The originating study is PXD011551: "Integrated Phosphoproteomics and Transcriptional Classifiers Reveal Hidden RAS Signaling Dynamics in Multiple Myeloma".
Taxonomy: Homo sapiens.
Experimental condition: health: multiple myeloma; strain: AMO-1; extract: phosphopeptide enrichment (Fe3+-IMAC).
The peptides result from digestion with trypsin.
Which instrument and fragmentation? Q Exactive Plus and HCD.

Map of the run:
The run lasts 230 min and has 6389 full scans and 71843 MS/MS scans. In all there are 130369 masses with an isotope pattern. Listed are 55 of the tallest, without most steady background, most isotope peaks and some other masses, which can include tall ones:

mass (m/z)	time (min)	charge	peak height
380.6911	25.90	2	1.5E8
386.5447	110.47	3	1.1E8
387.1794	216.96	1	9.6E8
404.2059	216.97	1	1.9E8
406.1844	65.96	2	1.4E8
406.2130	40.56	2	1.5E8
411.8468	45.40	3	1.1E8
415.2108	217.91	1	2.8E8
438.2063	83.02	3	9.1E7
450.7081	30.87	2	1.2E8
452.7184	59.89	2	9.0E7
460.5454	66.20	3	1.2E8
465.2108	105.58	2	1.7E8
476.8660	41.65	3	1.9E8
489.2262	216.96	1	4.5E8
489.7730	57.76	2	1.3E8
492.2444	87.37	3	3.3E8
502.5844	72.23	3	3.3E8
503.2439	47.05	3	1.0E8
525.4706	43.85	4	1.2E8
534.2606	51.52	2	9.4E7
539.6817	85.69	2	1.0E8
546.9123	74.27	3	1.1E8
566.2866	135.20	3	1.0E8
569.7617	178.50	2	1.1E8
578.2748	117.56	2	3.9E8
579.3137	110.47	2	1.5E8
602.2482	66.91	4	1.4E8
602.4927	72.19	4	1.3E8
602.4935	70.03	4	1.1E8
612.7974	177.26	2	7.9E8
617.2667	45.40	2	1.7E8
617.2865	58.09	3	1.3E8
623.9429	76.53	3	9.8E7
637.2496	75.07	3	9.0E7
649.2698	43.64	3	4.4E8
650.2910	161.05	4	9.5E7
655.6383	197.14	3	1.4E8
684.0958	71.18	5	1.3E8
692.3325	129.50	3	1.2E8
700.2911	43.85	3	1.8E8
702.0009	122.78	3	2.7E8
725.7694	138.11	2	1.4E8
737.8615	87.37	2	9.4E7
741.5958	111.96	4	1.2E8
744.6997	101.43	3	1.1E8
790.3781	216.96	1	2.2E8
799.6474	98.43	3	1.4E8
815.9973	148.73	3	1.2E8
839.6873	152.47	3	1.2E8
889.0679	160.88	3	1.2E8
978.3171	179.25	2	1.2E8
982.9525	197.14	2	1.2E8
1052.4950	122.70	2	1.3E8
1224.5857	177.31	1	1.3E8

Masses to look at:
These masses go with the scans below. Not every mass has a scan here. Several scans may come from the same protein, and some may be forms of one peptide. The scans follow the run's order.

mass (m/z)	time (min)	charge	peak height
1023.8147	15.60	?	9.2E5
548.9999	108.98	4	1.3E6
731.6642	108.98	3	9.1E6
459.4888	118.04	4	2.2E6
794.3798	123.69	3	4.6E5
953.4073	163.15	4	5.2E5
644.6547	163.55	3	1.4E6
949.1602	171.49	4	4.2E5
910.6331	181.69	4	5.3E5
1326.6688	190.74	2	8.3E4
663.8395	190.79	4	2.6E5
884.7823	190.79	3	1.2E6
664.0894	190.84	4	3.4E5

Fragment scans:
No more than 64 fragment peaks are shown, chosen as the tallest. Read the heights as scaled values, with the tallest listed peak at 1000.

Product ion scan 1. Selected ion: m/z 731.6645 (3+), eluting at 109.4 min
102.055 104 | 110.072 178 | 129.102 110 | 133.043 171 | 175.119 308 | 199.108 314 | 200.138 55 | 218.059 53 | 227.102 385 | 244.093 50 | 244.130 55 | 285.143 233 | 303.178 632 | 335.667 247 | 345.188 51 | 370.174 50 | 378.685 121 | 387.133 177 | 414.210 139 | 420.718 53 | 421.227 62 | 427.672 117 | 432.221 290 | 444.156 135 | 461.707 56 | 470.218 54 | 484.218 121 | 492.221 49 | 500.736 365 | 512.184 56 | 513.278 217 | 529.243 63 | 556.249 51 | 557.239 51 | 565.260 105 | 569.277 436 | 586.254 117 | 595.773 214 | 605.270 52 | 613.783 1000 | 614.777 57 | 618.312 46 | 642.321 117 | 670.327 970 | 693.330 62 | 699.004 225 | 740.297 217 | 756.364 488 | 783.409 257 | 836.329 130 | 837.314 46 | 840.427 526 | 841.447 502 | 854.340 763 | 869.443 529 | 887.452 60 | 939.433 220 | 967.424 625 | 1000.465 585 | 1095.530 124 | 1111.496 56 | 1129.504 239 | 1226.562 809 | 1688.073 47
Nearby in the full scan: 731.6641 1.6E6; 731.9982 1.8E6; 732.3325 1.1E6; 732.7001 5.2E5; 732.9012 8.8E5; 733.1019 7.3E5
Interpreted peaks: 613.783 is y10^2, 670.327 is y5, 1226.562 is y10, 854.340 is b7, 303.178 is y2, 967.424 is b8, 1000.465 is y8, 869.443 is b8-H3PO4, 840.427 is y7, 756.364 is b7-H3PO4, 569.277 is y4, 227.102 is internal PE, 500.736 is y8^2, 199.108 is internal PE-CO, 175.119 is y1, 432.221 is y3, 783.409 is y6, 335.667 is y5^2, 1129.504 is y9, 285.143 is y4^2, 699.004 is precursor-H3PO4^3, 939.433 is a8, 513.278 is b5-H3PO4, 740.297 is b6, 110.072 is H immonium, 387.133 is internal PEC(cam), 133.043 is C(cam) immonium, 414.210 is b4-H3PO4, 444.156 is internal PEC(cam)G, 836.329 is b7-H2O, 1095.530 is b10-H3PO4, 378.685 is b7-H3PO4^2, 484.218 is b8^2, 642.321 is b6-H3PO4, 427.672 is b7^2, 565.260 is y9^2, 102.055 is E immonium, 512.184 is b4, 1111.496 is y9-H2O, 218.059 is internal C(cam)G, 420.718 is y7^2, 605.270 is y10-NH3^2, 557.239 is internal PEC(cam)GI, 556.249 is y9-H2O^2, 345.188 is b3, 244.093 is internal EN, 492.221 is y8-NH3^2, 837.314 is b7-NH3
Proposed sequence: STRS(ph)VENLPEC(cam)GITHEQR
ID confidence: 90%
Protein: Phosphatidylinositol 4-kinase beta (PI4KB, Q9UBF8)

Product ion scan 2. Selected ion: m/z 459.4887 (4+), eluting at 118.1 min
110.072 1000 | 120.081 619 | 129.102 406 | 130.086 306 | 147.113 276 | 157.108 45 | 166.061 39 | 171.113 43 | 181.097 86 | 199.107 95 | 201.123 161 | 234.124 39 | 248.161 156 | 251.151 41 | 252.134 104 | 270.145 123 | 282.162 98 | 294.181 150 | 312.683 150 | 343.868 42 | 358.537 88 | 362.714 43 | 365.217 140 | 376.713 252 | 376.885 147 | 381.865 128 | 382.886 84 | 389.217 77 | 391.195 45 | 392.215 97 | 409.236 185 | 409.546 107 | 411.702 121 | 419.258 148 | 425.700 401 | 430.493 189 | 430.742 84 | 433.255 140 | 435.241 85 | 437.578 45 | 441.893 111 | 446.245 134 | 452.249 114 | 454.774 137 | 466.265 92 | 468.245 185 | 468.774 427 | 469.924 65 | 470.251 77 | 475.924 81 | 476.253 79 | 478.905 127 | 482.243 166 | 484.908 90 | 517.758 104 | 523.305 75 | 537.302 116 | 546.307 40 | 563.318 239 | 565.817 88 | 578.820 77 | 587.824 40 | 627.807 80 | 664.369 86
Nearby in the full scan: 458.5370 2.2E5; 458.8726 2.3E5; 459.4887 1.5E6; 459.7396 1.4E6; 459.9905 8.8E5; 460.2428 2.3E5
Interpreted peaks: 110.072 is H immonium, 120.081 is F immonium, 468.774 is b8-H3PO4^2, 129.102 is y1-H2O, 425.700 is b6^2, 130.086 is y1-NH3, 147.113 is y1, 376.713 is b6-H3PO4^2, 563.318 is y5, 482.243 is b7^2, 248.161 is b4-H3PO4^2, 294.181 is y2, 312.683 is b5-H3PO4^2, 365.217 is y3, 433.255 is b7-H3PO4^2, 270.145 is internal PTA, 537.302 is b9-H3PO4^2, 252.134 is internal PTA-H2O, 517.758 is b8^2, 282.162 is y5^2, 392.215 is y7-H2O^2, 199.107 is internal TP, 466.265 is y4, 664.369 is y6, 181.097 is internal TP-H2O, 627.807 is b10-H2O^2, 157.108 is b2^2, 391.195 is b9^3, 171.113 is internal TP-CO, 587.824 is b10-H3PO4^2
Proposed sequence: RRLS(ph)EQLAHTPTAFK
ID confidence: 99%
Protein: Phosphatidylinositol 4-kinase beta (PI4KB, Q9UBF8)

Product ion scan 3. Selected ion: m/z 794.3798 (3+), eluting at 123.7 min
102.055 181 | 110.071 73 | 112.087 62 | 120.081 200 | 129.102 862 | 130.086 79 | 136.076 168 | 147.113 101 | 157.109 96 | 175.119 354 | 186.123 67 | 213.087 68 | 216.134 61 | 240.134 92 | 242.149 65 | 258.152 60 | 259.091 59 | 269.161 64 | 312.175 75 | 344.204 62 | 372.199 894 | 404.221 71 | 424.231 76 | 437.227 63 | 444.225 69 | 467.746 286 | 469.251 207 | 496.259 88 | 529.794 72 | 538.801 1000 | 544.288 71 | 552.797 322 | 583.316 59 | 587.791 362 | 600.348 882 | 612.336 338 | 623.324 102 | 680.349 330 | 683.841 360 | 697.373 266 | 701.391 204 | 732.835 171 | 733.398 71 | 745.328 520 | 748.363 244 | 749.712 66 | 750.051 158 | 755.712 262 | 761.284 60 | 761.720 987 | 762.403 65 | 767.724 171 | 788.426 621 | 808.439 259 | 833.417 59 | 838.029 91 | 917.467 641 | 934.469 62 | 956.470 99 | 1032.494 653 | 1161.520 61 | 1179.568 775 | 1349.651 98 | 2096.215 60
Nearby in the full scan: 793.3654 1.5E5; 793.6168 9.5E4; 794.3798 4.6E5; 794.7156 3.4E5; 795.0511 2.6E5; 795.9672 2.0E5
Interpreted peaks: 761.720 is precursor-H3PO4^3, 372.199 is b3, 600.348 is y5, 1179.568 is y10, 1032.494 is y9, 917.467 is y8, 788.426 is y7, 683.841 is b14-H3PO4^2, 175.119 is y1, 680.349 is b7, 552.797 is b12-H3PO4^2, 467.746 is b10-H3PO4^2, 808.439 is b8, 748.363 is b15-H3PO4^2, 469.251 is b4, 701.391 is y6, 120.081 is F immonium, 102.055 is E immonium, 732.835 is b14^2, 623.324 is b6, 956.470 is y19-H3PO4^2, 1349.651 is b13, 157.109 is y1-H2O, 496.259 is b11-H3PO4^2, 424.231 is b9-H2O^2, 404.221 is y3, 186.123 is internal GK, 112.087 is R-NH3 immonium, 344.204 is a3, 258.152 is b2, 583.316 is y5-NH3
Proposed sequence: RTNPPGGKGS(ph)GIFDESTPVQTR
ID confidence: 99%
Protein: Jupiter microtubule associated homolog 2 (JPT2, Q9H910)

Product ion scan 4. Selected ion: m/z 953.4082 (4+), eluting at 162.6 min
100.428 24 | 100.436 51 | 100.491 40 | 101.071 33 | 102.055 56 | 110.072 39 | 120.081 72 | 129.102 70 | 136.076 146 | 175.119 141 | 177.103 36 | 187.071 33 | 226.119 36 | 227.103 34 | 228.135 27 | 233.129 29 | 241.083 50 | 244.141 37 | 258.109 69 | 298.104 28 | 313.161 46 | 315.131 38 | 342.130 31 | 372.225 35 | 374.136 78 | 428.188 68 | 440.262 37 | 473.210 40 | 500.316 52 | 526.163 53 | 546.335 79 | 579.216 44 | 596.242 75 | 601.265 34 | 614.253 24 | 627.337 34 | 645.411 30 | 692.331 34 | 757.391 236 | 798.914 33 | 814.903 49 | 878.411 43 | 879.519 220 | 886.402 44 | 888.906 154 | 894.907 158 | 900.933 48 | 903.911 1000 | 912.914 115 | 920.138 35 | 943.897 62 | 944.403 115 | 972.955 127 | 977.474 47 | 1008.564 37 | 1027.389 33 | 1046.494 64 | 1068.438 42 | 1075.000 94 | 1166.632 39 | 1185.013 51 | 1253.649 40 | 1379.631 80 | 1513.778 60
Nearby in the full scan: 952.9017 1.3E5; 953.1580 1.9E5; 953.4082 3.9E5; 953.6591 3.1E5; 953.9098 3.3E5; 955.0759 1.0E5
Interpreted peaks: 757.391 is y14^2, 879.519 is y8, 136.076 is Y immonium, 175.119 is y1, 972.955 is y19^2, 1075.000 is y21^2, 546.335 is y5, 374.136 is internal PM(ox)E, 120.081 is F immonium, 1046.494 is y20^2, 1513.778 is y14, 102.055 is E immonium, 814.903 is y15^2, 900.933 is y17^2, 1253.649 is y12, 473.210 is internal PM(ox)EV, 110.072 is H immonium, 1166.632 is y11, 315.131 is internal QEG, 1008.564 is y9, 440.262 is y8^2, 372.225 is internal SGVK, 627.337 is y12^2, 601.265 is internal PM(ox)EVQ, 101.071 is a1, 645.411 is y6, 614.253 is b7-H3PO4
Proposed sequence: QGSGSS(ph)QPM(ox)EVQEGYGFGSGDDPYSSAEPHVSGVKR via the M+1 peak
ID confidence: 30%
Other candidates: QGSGS(ph)SQPM(ox)EVQEGYGFGSGDDPYSSAEPHVSGVKR via the M+1 peak (30%); QGS(ph)GSSQPM(ox)EVQEGYGFGSGDDPYSSAEPHVSGVKR via the M+1 peak (25%)
These differ only in where the modification sits.
Protein: Transcription intermediary factor 1-beta (TRIM28, Q13263)

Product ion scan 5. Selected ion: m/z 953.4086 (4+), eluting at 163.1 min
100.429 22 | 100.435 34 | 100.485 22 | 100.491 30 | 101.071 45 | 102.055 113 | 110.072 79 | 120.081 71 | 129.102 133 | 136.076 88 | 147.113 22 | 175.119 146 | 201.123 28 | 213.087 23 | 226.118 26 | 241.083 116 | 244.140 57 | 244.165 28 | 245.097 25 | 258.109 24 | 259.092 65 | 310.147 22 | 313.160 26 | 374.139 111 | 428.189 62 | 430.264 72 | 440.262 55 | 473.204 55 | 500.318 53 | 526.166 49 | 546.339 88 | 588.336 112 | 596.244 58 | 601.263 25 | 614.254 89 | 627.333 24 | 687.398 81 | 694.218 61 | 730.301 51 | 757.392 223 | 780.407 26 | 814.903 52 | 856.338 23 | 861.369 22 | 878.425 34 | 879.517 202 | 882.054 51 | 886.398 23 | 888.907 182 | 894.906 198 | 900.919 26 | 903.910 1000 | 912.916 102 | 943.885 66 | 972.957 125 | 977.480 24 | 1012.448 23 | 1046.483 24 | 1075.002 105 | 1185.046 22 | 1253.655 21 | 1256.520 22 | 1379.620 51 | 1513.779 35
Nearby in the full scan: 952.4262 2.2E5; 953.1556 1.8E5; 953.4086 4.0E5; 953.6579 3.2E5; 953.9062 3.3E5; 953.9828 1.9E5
Interpreted peaks: 757.392 is y14^2, 879.517 is y8, 175.119 is y1, 972.957 is y19^2, 102.055 is E immonium, 374.139 is internal PM(ox)E, 1075.002 is y21^2, 614.254 is b7-H3PO4, 136.076 is Y immonium, 546.339 is y5, 110.072 is H immonium, 120.081 is F immonium, 694.218 is b7-H2O, 473.204 is internal PM(ox)EV, 440.262 is y8^2, 814.903 is y15^2, 101.071 is a1, 1513.779 is y14, 900.919 is y17^2, 601.263 is internal PM(ox)EVQ, 1046.483 is y20^2, 627.333 is y12^2, 1185.046 is y23^2, 1253.655 is y12
Proposed sequence: QGSGS(ph)SQPM(ox)EVQEGYGFGSGDDPYSSAEPHVSGVKR via the M+1 peak
ID confidence: 35%
Other candidates: QGS(ph)GSSQPM(ox)EVQEGYGFGSGDDPYSSAEPHVSGVKR via the M+1 peak (30%); QGSGSS(ph)QPM(ox)EVQEGYGFGSGDDPYSSAEPHVSGVKR via the M+1 peak (25%)
These differ only in where the modification sits.
Protein: Transcription intermediary factor 1-beta (TRIM28, Q13263)

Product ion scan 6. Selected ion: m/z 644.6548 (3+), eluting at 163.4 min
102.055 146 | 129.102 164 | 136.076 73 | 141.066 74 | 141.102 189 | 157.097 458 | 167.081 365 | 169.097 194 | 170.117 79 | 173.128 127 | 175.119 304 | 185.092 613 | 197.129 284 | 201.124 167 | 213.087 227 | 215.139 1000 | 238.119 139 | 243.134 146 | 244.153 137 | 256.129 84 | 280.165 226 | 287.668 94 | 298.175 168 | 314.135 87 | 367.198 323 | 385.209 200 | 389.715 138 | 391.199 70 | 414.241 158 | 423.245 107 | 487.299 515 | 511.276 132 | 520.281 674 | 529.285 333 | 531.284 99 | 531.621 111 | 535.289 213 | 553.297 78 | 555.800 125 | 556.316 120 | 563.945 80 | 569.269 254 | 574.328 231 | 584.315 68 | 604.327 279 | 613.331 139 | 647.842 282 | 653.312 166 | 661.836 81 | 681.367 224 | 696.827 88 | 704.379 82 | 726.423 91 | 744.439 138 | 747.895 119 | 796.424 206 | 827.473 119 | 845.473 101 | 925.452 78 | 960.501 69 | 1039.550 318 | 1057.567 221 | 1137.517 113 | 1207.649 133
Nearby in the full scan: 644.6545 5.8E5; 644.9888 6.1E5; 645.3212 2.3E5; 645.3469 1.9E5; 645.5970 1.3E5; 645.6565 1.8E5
Interpreted peaks: 215.139 is a2, 520.281 is y10-H3PO4^2, 185.092 is internal PS, 487.299 is y4, 157.097 is internal PS-CO, 167.081 is internal PS-H2O, 1039.550 is y10-H3PO4, 175.119 is y1, 647.842 is y13-H3PO4^2, 604.327 is y12-H3PO4^2, 569.269 is y10^2, 574.328 is y5, 213.087 is internal PD, 280.165 is internal LPS-H2O, 796.424 is y16-H3PO4^2, 385.209 is internal PSLS, 169.097 is internal PA, 141.102 is internal PA-CO, 298.175 is internal LPS, 201.124 is internal SL, 653.312 is y12^2, 414.241 is y8-H3PO4^2, 102.055 is a1, 243.134 is b2, 238.119 is internal SPA-H2O, 744.439 is y7, 244.153 is y4^2, 1207.649 is y12-H3PO4, 173.128 is internal SL-CO, 555.800 is y11-H3PO4^2, 556.316 is y5-H2O, 827.473 is y8-H3PO4, 747.895 is y15-H3PO4^2, 1137.517 is y10, 287.668 is y5^2, 726.423 is y7-H2O, 696.827 is y13^2, 256.129 is internal SPA, 704.379 is y14-H3PO4^2, 563.945 is y16^3, 553.297 is internal PSLSPA, 925.452 is y8
Proposed sequence: ELPSLSPAPDT(ph)GLSPSKR
ID confidence: 95%
Protein: Phosphatidylinositol 4-kinase beta (PI4KB, Q9UBF8)

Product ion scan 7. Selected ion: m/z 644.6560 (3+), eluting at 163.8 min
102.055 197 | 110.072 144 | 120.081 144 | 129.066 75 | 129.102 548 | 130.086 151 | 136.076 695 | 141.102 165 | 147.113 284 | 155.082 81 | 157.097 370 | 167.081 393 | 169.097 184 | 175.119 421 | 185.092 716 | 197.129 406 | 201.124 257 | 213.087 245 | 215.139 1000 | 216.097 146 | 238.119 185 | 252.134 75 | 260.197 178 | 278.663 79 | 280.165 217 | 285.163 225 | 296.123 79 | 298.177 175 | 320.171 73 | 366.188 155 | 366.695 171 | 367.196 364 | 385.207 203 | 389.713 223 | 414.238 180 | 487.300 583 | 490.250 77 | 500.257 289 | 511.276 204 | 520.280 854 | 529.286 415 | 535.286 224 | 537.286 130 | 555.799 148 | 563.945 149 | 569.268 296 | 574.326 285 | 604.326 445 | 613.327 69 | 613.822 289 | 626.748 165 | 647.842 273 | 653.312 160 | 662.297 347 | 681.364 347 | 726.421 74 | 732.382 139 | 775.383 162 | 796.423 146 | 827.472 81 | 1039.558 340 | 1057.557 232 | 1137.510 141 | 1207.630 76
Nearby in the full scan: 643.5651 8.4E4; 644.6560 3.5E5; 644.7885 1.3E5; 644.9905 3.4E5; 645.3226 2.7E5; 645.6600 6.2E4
Same precursor as scan 6 and at about the same time. A modification may sit on another residue here, which would move the fragments between the two sites. Recurring here: scan 6's y1, y4, y10^2, y12^2 and y16^3.
Interpreted peaks: 215.139 is a2, 520.280 is y10-H3PO4^2, 487.300 is y4, 604.326 is y12-H3PO4^2, 175.119 is y1, 1039.558 is y10-H3PO4, 569.268 is y10^2, 647.842 is y13-H3PO4^2, 280.165 is internal LPS-H2O, 385.207 is internal PSLS, 102.055 is a1, 414.238 is y8-H3PO4^2, 298.177 is internal LPS, 653.312 is y12^2, 563.945 is y16^3, 555.799 is y11-H3PO4^2, 796.423 is y16-H3PO4^2, 827.472 is y8-H3PO4, 278.663 is y5-H3PO4^2, 1207.630 is y12-H3PO4, 726.421 is y7-H3PO4
Proposed sequence: ELPSLSPAPDTGLS(ph)PSKR
ID confidence: 85%
Other candidates: ELPSLSPAPDT(ph)GLSPSKR (10%)
These differ only in where the modification sits.
Protein: Phosphatidylinositol 4-kinase beta (PI4KB, Q9UBF8)

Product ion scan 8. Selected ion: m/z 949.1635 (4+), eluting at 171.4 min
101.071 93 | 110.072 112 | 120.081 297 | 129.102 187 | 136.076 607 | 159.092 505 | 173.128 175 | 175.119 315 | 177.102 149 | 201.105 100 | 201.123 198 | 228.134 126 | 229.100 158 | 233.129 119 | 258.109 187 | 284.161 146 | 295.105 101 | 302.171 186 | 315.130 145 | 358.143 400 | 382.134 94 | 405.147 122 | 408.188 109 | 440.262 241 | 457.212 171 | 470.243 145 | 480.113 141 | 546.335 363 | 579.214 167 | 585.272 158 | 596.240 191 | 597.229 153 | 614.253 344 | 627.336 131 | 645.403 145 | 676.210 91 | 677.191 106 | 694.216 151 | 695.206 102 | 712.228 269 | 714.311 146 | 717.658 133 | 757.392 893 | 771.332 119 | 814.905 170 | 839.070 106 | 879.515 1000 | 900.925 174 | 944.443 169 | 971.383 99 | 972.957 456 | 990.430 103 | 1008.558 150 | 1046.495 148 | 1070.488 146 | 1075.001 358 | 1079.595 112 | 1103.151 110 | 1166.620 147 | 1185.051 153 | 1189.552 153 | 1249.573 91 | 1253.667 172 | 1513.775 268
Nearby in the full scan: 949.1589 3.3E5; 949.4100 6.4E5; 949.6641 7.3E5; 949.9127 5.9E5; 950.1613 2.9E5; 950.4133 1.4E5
Interpreted peaks: 879.515 is y8, 757.392 is y14^2, 136.076 is Y immonium, 972.957 is y19^2, 358.143 is internal PME, 546.335 is y5, 1075.001 is y21^2, 614.253 is b7-H3PO4, 175.119 is y1, 120.081 is F immonium, 712.228 is b7, 1513.775 is y14, 440.262 is y8^2, 258.109 is internal QE, 900.925 is y17^2, 1253.667 is y12, 457.212 is internal PMEV, 814.905 is y15^2, 944.443 is y18^2, 585.272 is internal PMEVQ, 229.100 is internal PM, 1185.051 is y23^2, 694.216 is b7-H2O, 1008.558 is y9, 1046.495 is y20^2, 1166.620 is y11, 714.311 is internal PMEVQE, 315.130 is internal QEG, 645.403 is y6, 480.113 is b5-NH3, 627.336 is y12^2, 228.134 is internal VQ, 110.072 is H immonium, 1079.595 is y10, 695.206 is b7-NH3, 201.105 is internal PM-CO, 971.383 is b10-H3PO4, 101.071 is a1, 1249.573 is y24^2
Proposed sequence: QGS(ph)GSSQPMEVQEGYGFGSGDDPYSSAEPHVSGVKR
ID confidence: 60%
Other candidates: QGSGS(ph)SQPMEVQEGYGFGSGDDPYSSAEPHVSGVKR (30%)
These differ only in where the modification sits.
Protein: Transcription intermediary factor 1-beta (TRIM28, Q13263)

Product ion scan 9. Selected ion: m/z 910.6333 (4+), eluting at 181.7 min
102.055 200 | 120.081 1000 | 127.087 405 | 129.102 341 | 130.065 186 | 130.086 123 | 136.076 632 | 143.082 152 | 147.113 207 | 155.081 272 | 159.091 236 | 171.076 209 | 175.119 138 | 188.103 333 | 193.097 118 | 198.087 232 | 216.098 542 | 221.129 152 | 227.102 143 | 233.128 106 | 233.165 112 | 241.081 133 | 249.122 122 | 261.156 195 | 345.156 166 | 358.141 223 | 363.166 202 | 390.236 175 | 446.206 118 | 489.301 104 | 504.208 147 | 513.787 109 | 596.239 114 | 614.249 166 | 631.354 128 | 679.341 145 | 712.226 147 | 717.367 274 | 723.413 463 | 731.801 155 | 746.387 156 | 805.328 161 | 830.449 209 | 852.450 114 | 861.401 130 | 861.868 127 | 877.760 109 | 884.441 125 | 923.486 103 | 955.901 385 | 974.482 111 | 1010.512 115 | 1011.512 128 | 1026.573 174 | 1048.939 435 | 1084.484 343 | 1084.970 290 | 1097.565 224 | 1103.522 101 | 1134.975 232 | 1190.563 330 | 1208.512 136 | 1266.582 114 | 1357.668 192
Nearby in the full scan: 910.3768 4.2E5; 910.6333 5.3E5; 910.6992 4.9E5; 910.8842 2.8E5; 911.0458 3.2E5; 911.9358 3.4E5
Interpreted peaks: 120.081 is F immonium, 136.076 is Y immonium, 723.413 is y7, 129.102 is y1-H2O, 1097.565 is y11, 358.141 is internal PME, 147.113 is y1, 102.055 is E immonium, 1357.668 is y13, 390.236 is y4, 614.249 is b7-H3PO4, 712.226 is b7, 679.341 is y13^2, 1011.512 is y10 M+1, 130.086 is y1-NH3, 1010.512 is y10, 852.450 is y8, 489.301 is y5, 923.486 is y9
Proposed sequence: QGSGS(ph)SQPMEVQEGYGFGSGDDPYSSAEPHVSGVK via the M+2 peak
ID confidence: 30%
Other candidates: QGS(ph)GSSQPMEVQEGYGFGSGDDPYSSAEPHVSGVK via the M+2 peak (30%); QGSGSS(ph)QPMEVQEGYGFGSGDDPYSSAEPHVSGVK via the M+2 peak (20%); QGSGSSQPMEVQEGY(ph)GFGSGDDPYSSAEPHVSGVK via the M+2 peak (5%)
These differ only in where the modification sits.
Protein: Transcription intermediary factor 1-beta (TRIM28, Q13263)

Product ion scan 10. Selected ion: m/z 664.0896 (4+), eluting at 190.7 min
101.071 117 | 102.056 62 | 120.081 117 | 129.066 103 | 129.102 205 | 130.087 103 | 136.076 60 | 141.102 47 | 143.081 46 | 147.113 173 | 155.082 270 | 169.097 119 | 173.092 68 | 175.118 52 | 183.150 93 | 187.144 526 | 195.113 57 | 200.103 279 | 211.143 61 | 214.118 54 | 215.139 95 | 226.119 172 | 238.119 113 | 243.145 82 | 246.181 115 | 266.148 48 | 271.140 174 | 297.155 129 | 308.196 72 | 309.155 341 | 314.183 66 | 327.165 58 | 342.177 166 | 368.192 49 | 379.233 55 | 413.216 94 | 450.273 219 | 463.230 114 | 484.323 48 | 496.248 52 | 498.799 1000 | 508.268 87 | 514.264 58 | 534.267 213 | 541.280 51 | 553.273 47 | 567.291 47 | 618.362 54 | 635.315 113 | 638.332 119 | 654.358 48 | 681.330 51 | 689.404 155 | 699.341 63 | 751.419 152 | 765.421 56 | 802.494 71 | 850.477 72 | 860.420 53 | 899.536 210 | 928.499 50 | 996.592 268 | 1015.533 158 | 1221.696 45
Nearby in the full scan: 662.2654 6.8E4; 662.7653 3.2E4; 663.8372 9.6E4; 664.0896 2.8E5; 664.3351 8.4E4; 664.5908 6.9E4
Interpreted peaks: 498.799 is y10^2, 200.103 is b3, 155.082 is internal PG, 996.592 is y10, 450.273 is y9^2, 899.536 is y9, 129.102 is y1-H2O, 271.140 is b4, 147.113 is y1, 226.119 is internal QP, 342.177 is b5, 689.404 is y7, 297.155 is internal APAG, 169.097 is internal AP, 101.071 is a2, 246.181 is y2, 129.066 is b2, 130.087 is y1-NH3, 413.216 is b6, 183.150 is internal PL-CO, 243.145 is a4, 308.196 is internal PPL, 802.494 is y8, 173.092 is internal AT, 314.183 is a5, 699.341 is b9, 211.143 is internal PL, 514.264 is b7, 327.165 is internal PGTA, 195.113 is internal PP, 765.421 is y17-H3PO4^2, 379.233 is internal APPL, 618.362 is y6, 214.118 is internal AAA, 496.248 is b7-H2O, 541.280 is internal PLAGMA, 681.330 is b9-H2O, 928.499 is y21-H3PO4^2, 266.148 is internal APP, 141.102 is internal AP-CO, 553.273 is b8-H2O, 567.291 is internal PPLAGM, 143.081 is internal AA, 1221.696 is y13
Proposed sequence: GAAAAATGQPGTAPAGT(ph)PGAPPLAGMAIVK via the M+1 peak
ID confidence: 80%
Other candidates: GAAAAATGQPGT(ph)APAGTPGAPPLAGMAIVK via the M+1 peak (15%)
These differ only in where the modification sits.
Protein: Transcription intermediary factor 1-beta (TRIM28, Q13263)

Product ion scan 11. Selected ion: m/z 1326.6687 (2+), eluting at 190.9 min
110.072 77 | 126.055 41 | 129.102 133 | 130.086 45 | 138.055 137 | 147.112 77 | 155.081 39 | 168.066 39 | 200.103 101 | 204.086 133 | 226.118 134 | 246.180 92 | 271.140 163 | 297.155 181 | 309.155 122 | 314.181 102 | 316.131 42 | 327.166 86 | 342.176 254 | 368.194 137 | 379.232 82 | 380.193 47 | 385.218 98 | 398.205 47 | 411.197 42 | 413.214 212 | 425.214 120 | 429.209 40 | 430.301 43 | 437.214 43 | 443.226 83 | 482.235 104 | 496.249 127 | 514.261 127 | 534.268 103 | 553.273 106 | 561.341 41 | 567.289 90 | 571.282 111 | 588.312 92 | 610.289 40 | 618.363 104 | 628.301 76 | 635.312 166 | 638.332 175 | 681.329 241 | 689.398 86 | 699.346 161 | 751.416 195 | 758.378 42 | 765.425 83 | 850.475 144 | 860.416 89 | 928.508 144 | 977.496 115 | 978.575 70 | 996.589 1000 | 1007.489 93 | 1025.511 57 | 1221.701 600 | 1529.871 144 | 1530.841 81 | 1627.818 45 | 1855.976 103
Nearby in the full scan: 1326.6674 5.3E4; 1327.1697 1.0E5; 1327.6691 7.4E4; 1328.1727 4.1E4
Interpreted peaks: 996.589 is y10, 1221.701 is y13, 342.176 is b5, 681.329 is b9-H2O, 413.214 is b6, 297.155 is internal APAG, 271.140 is b4, 699.346 is b9, 928.508 is y21-H3PO4^2, 226.118 is internal QP, 129.102 is y1-H2O, 514.261 is b7, 496.249 is b7-H2O, 977.496 is y21^2, 571.282 is b8, 553.273 is b8-H2O, 618.363 is y6, 314.181 is a5, 200.103 is b3, 385.218 is a6, 1007.489 is b13-H2O, 246.180 is y2, 327.166 is internal PGTA, 689.398 is y7, 765.425 is y17-H3PO4^2, 379.232 is internal APPL, 147.112 is y1, 1627.818 is y17, 130.086 is y1-NH3, 430.301 is y4, 561.341 is y5, 155.081 is internal PG
Proposed sequence: GAAAAATGQPGTAPAGT(ph)PGAPPLAGMAIVK
ID confidence: 99%
Protein: Transcription intermediary factor 1-beta (TRIM28, Q13263)

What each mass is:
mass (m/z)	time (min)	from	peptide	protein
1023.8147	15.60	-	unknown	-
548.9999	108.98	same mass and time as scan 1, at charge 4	STRS(ph)VENLPEC(cam)GITHEQR	PI4KB
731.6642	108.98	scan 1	STRS(ph)VENLPEC(cam)GITHEQR	PI4KB
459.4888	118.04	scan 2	RRLS(ph)EQLAHTPTAFK	PI4KB
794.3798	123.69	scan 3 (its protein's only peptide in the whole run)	RTNPPGGKGS(ph)GIFDESTPVQTR	JPT2 (rests on one peptide)
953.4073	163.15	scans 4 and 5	QGSGS(ph)SQPM(ox)EVQEGYGFGSGDDPYSSAEPHVSGVKR via the M+1 peak (site uncertain)	TRIM28
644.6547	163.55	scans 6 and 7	ELPSLSPAPDT(ph)GLSPSKR	PI4KB
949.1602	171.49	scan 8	QGS(ph)GSSQPMEVQEGYGFGSGDDPYSSAEPHVSGVKR (site uncertain)	TRIM28
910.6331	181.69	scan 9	QGSGS(ph)SQPMEVQEGYGFGSGDDPYSSAEPHVSGVK via the M+2 peak (site uncertain)	TRIM28
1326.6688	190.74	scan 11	GAAAAATGQPGTAPAGT(ph)PGAPPLAGMAIVK	TRIM28
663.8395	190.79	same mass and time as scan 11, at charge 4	GAAAAATGQPGTAPAGT(ph)PGAPPLAGMAIVK	TRIM28
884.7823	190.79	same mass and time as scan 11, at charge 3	GAAAAATGQPGTAPAGT(ph)PGAPPLAGMAIVK	TRIM28
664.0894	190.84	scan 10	GAAAAATGQPGTAPAGT(ph)PGAPPLAGMAIVK via the M+1 peak (site uncertain)	TRIM28

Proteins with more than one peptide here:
- Scans 1, 2, 6 and 7: 3 peptides of Phosphatidylinositol 4-kinase beta (PI4KB, Q9UBF8). These scans cover residues 253-270, 425-442 and 508-522 of its 816 residues.
- Scans 4, 5, 8, 9, 10 and 11: 3 peptides of Transcription intermediary factor 1-beta (TRIM28, Q13263). These scans cover residues 435-470 and 525-554 of its 835 residues.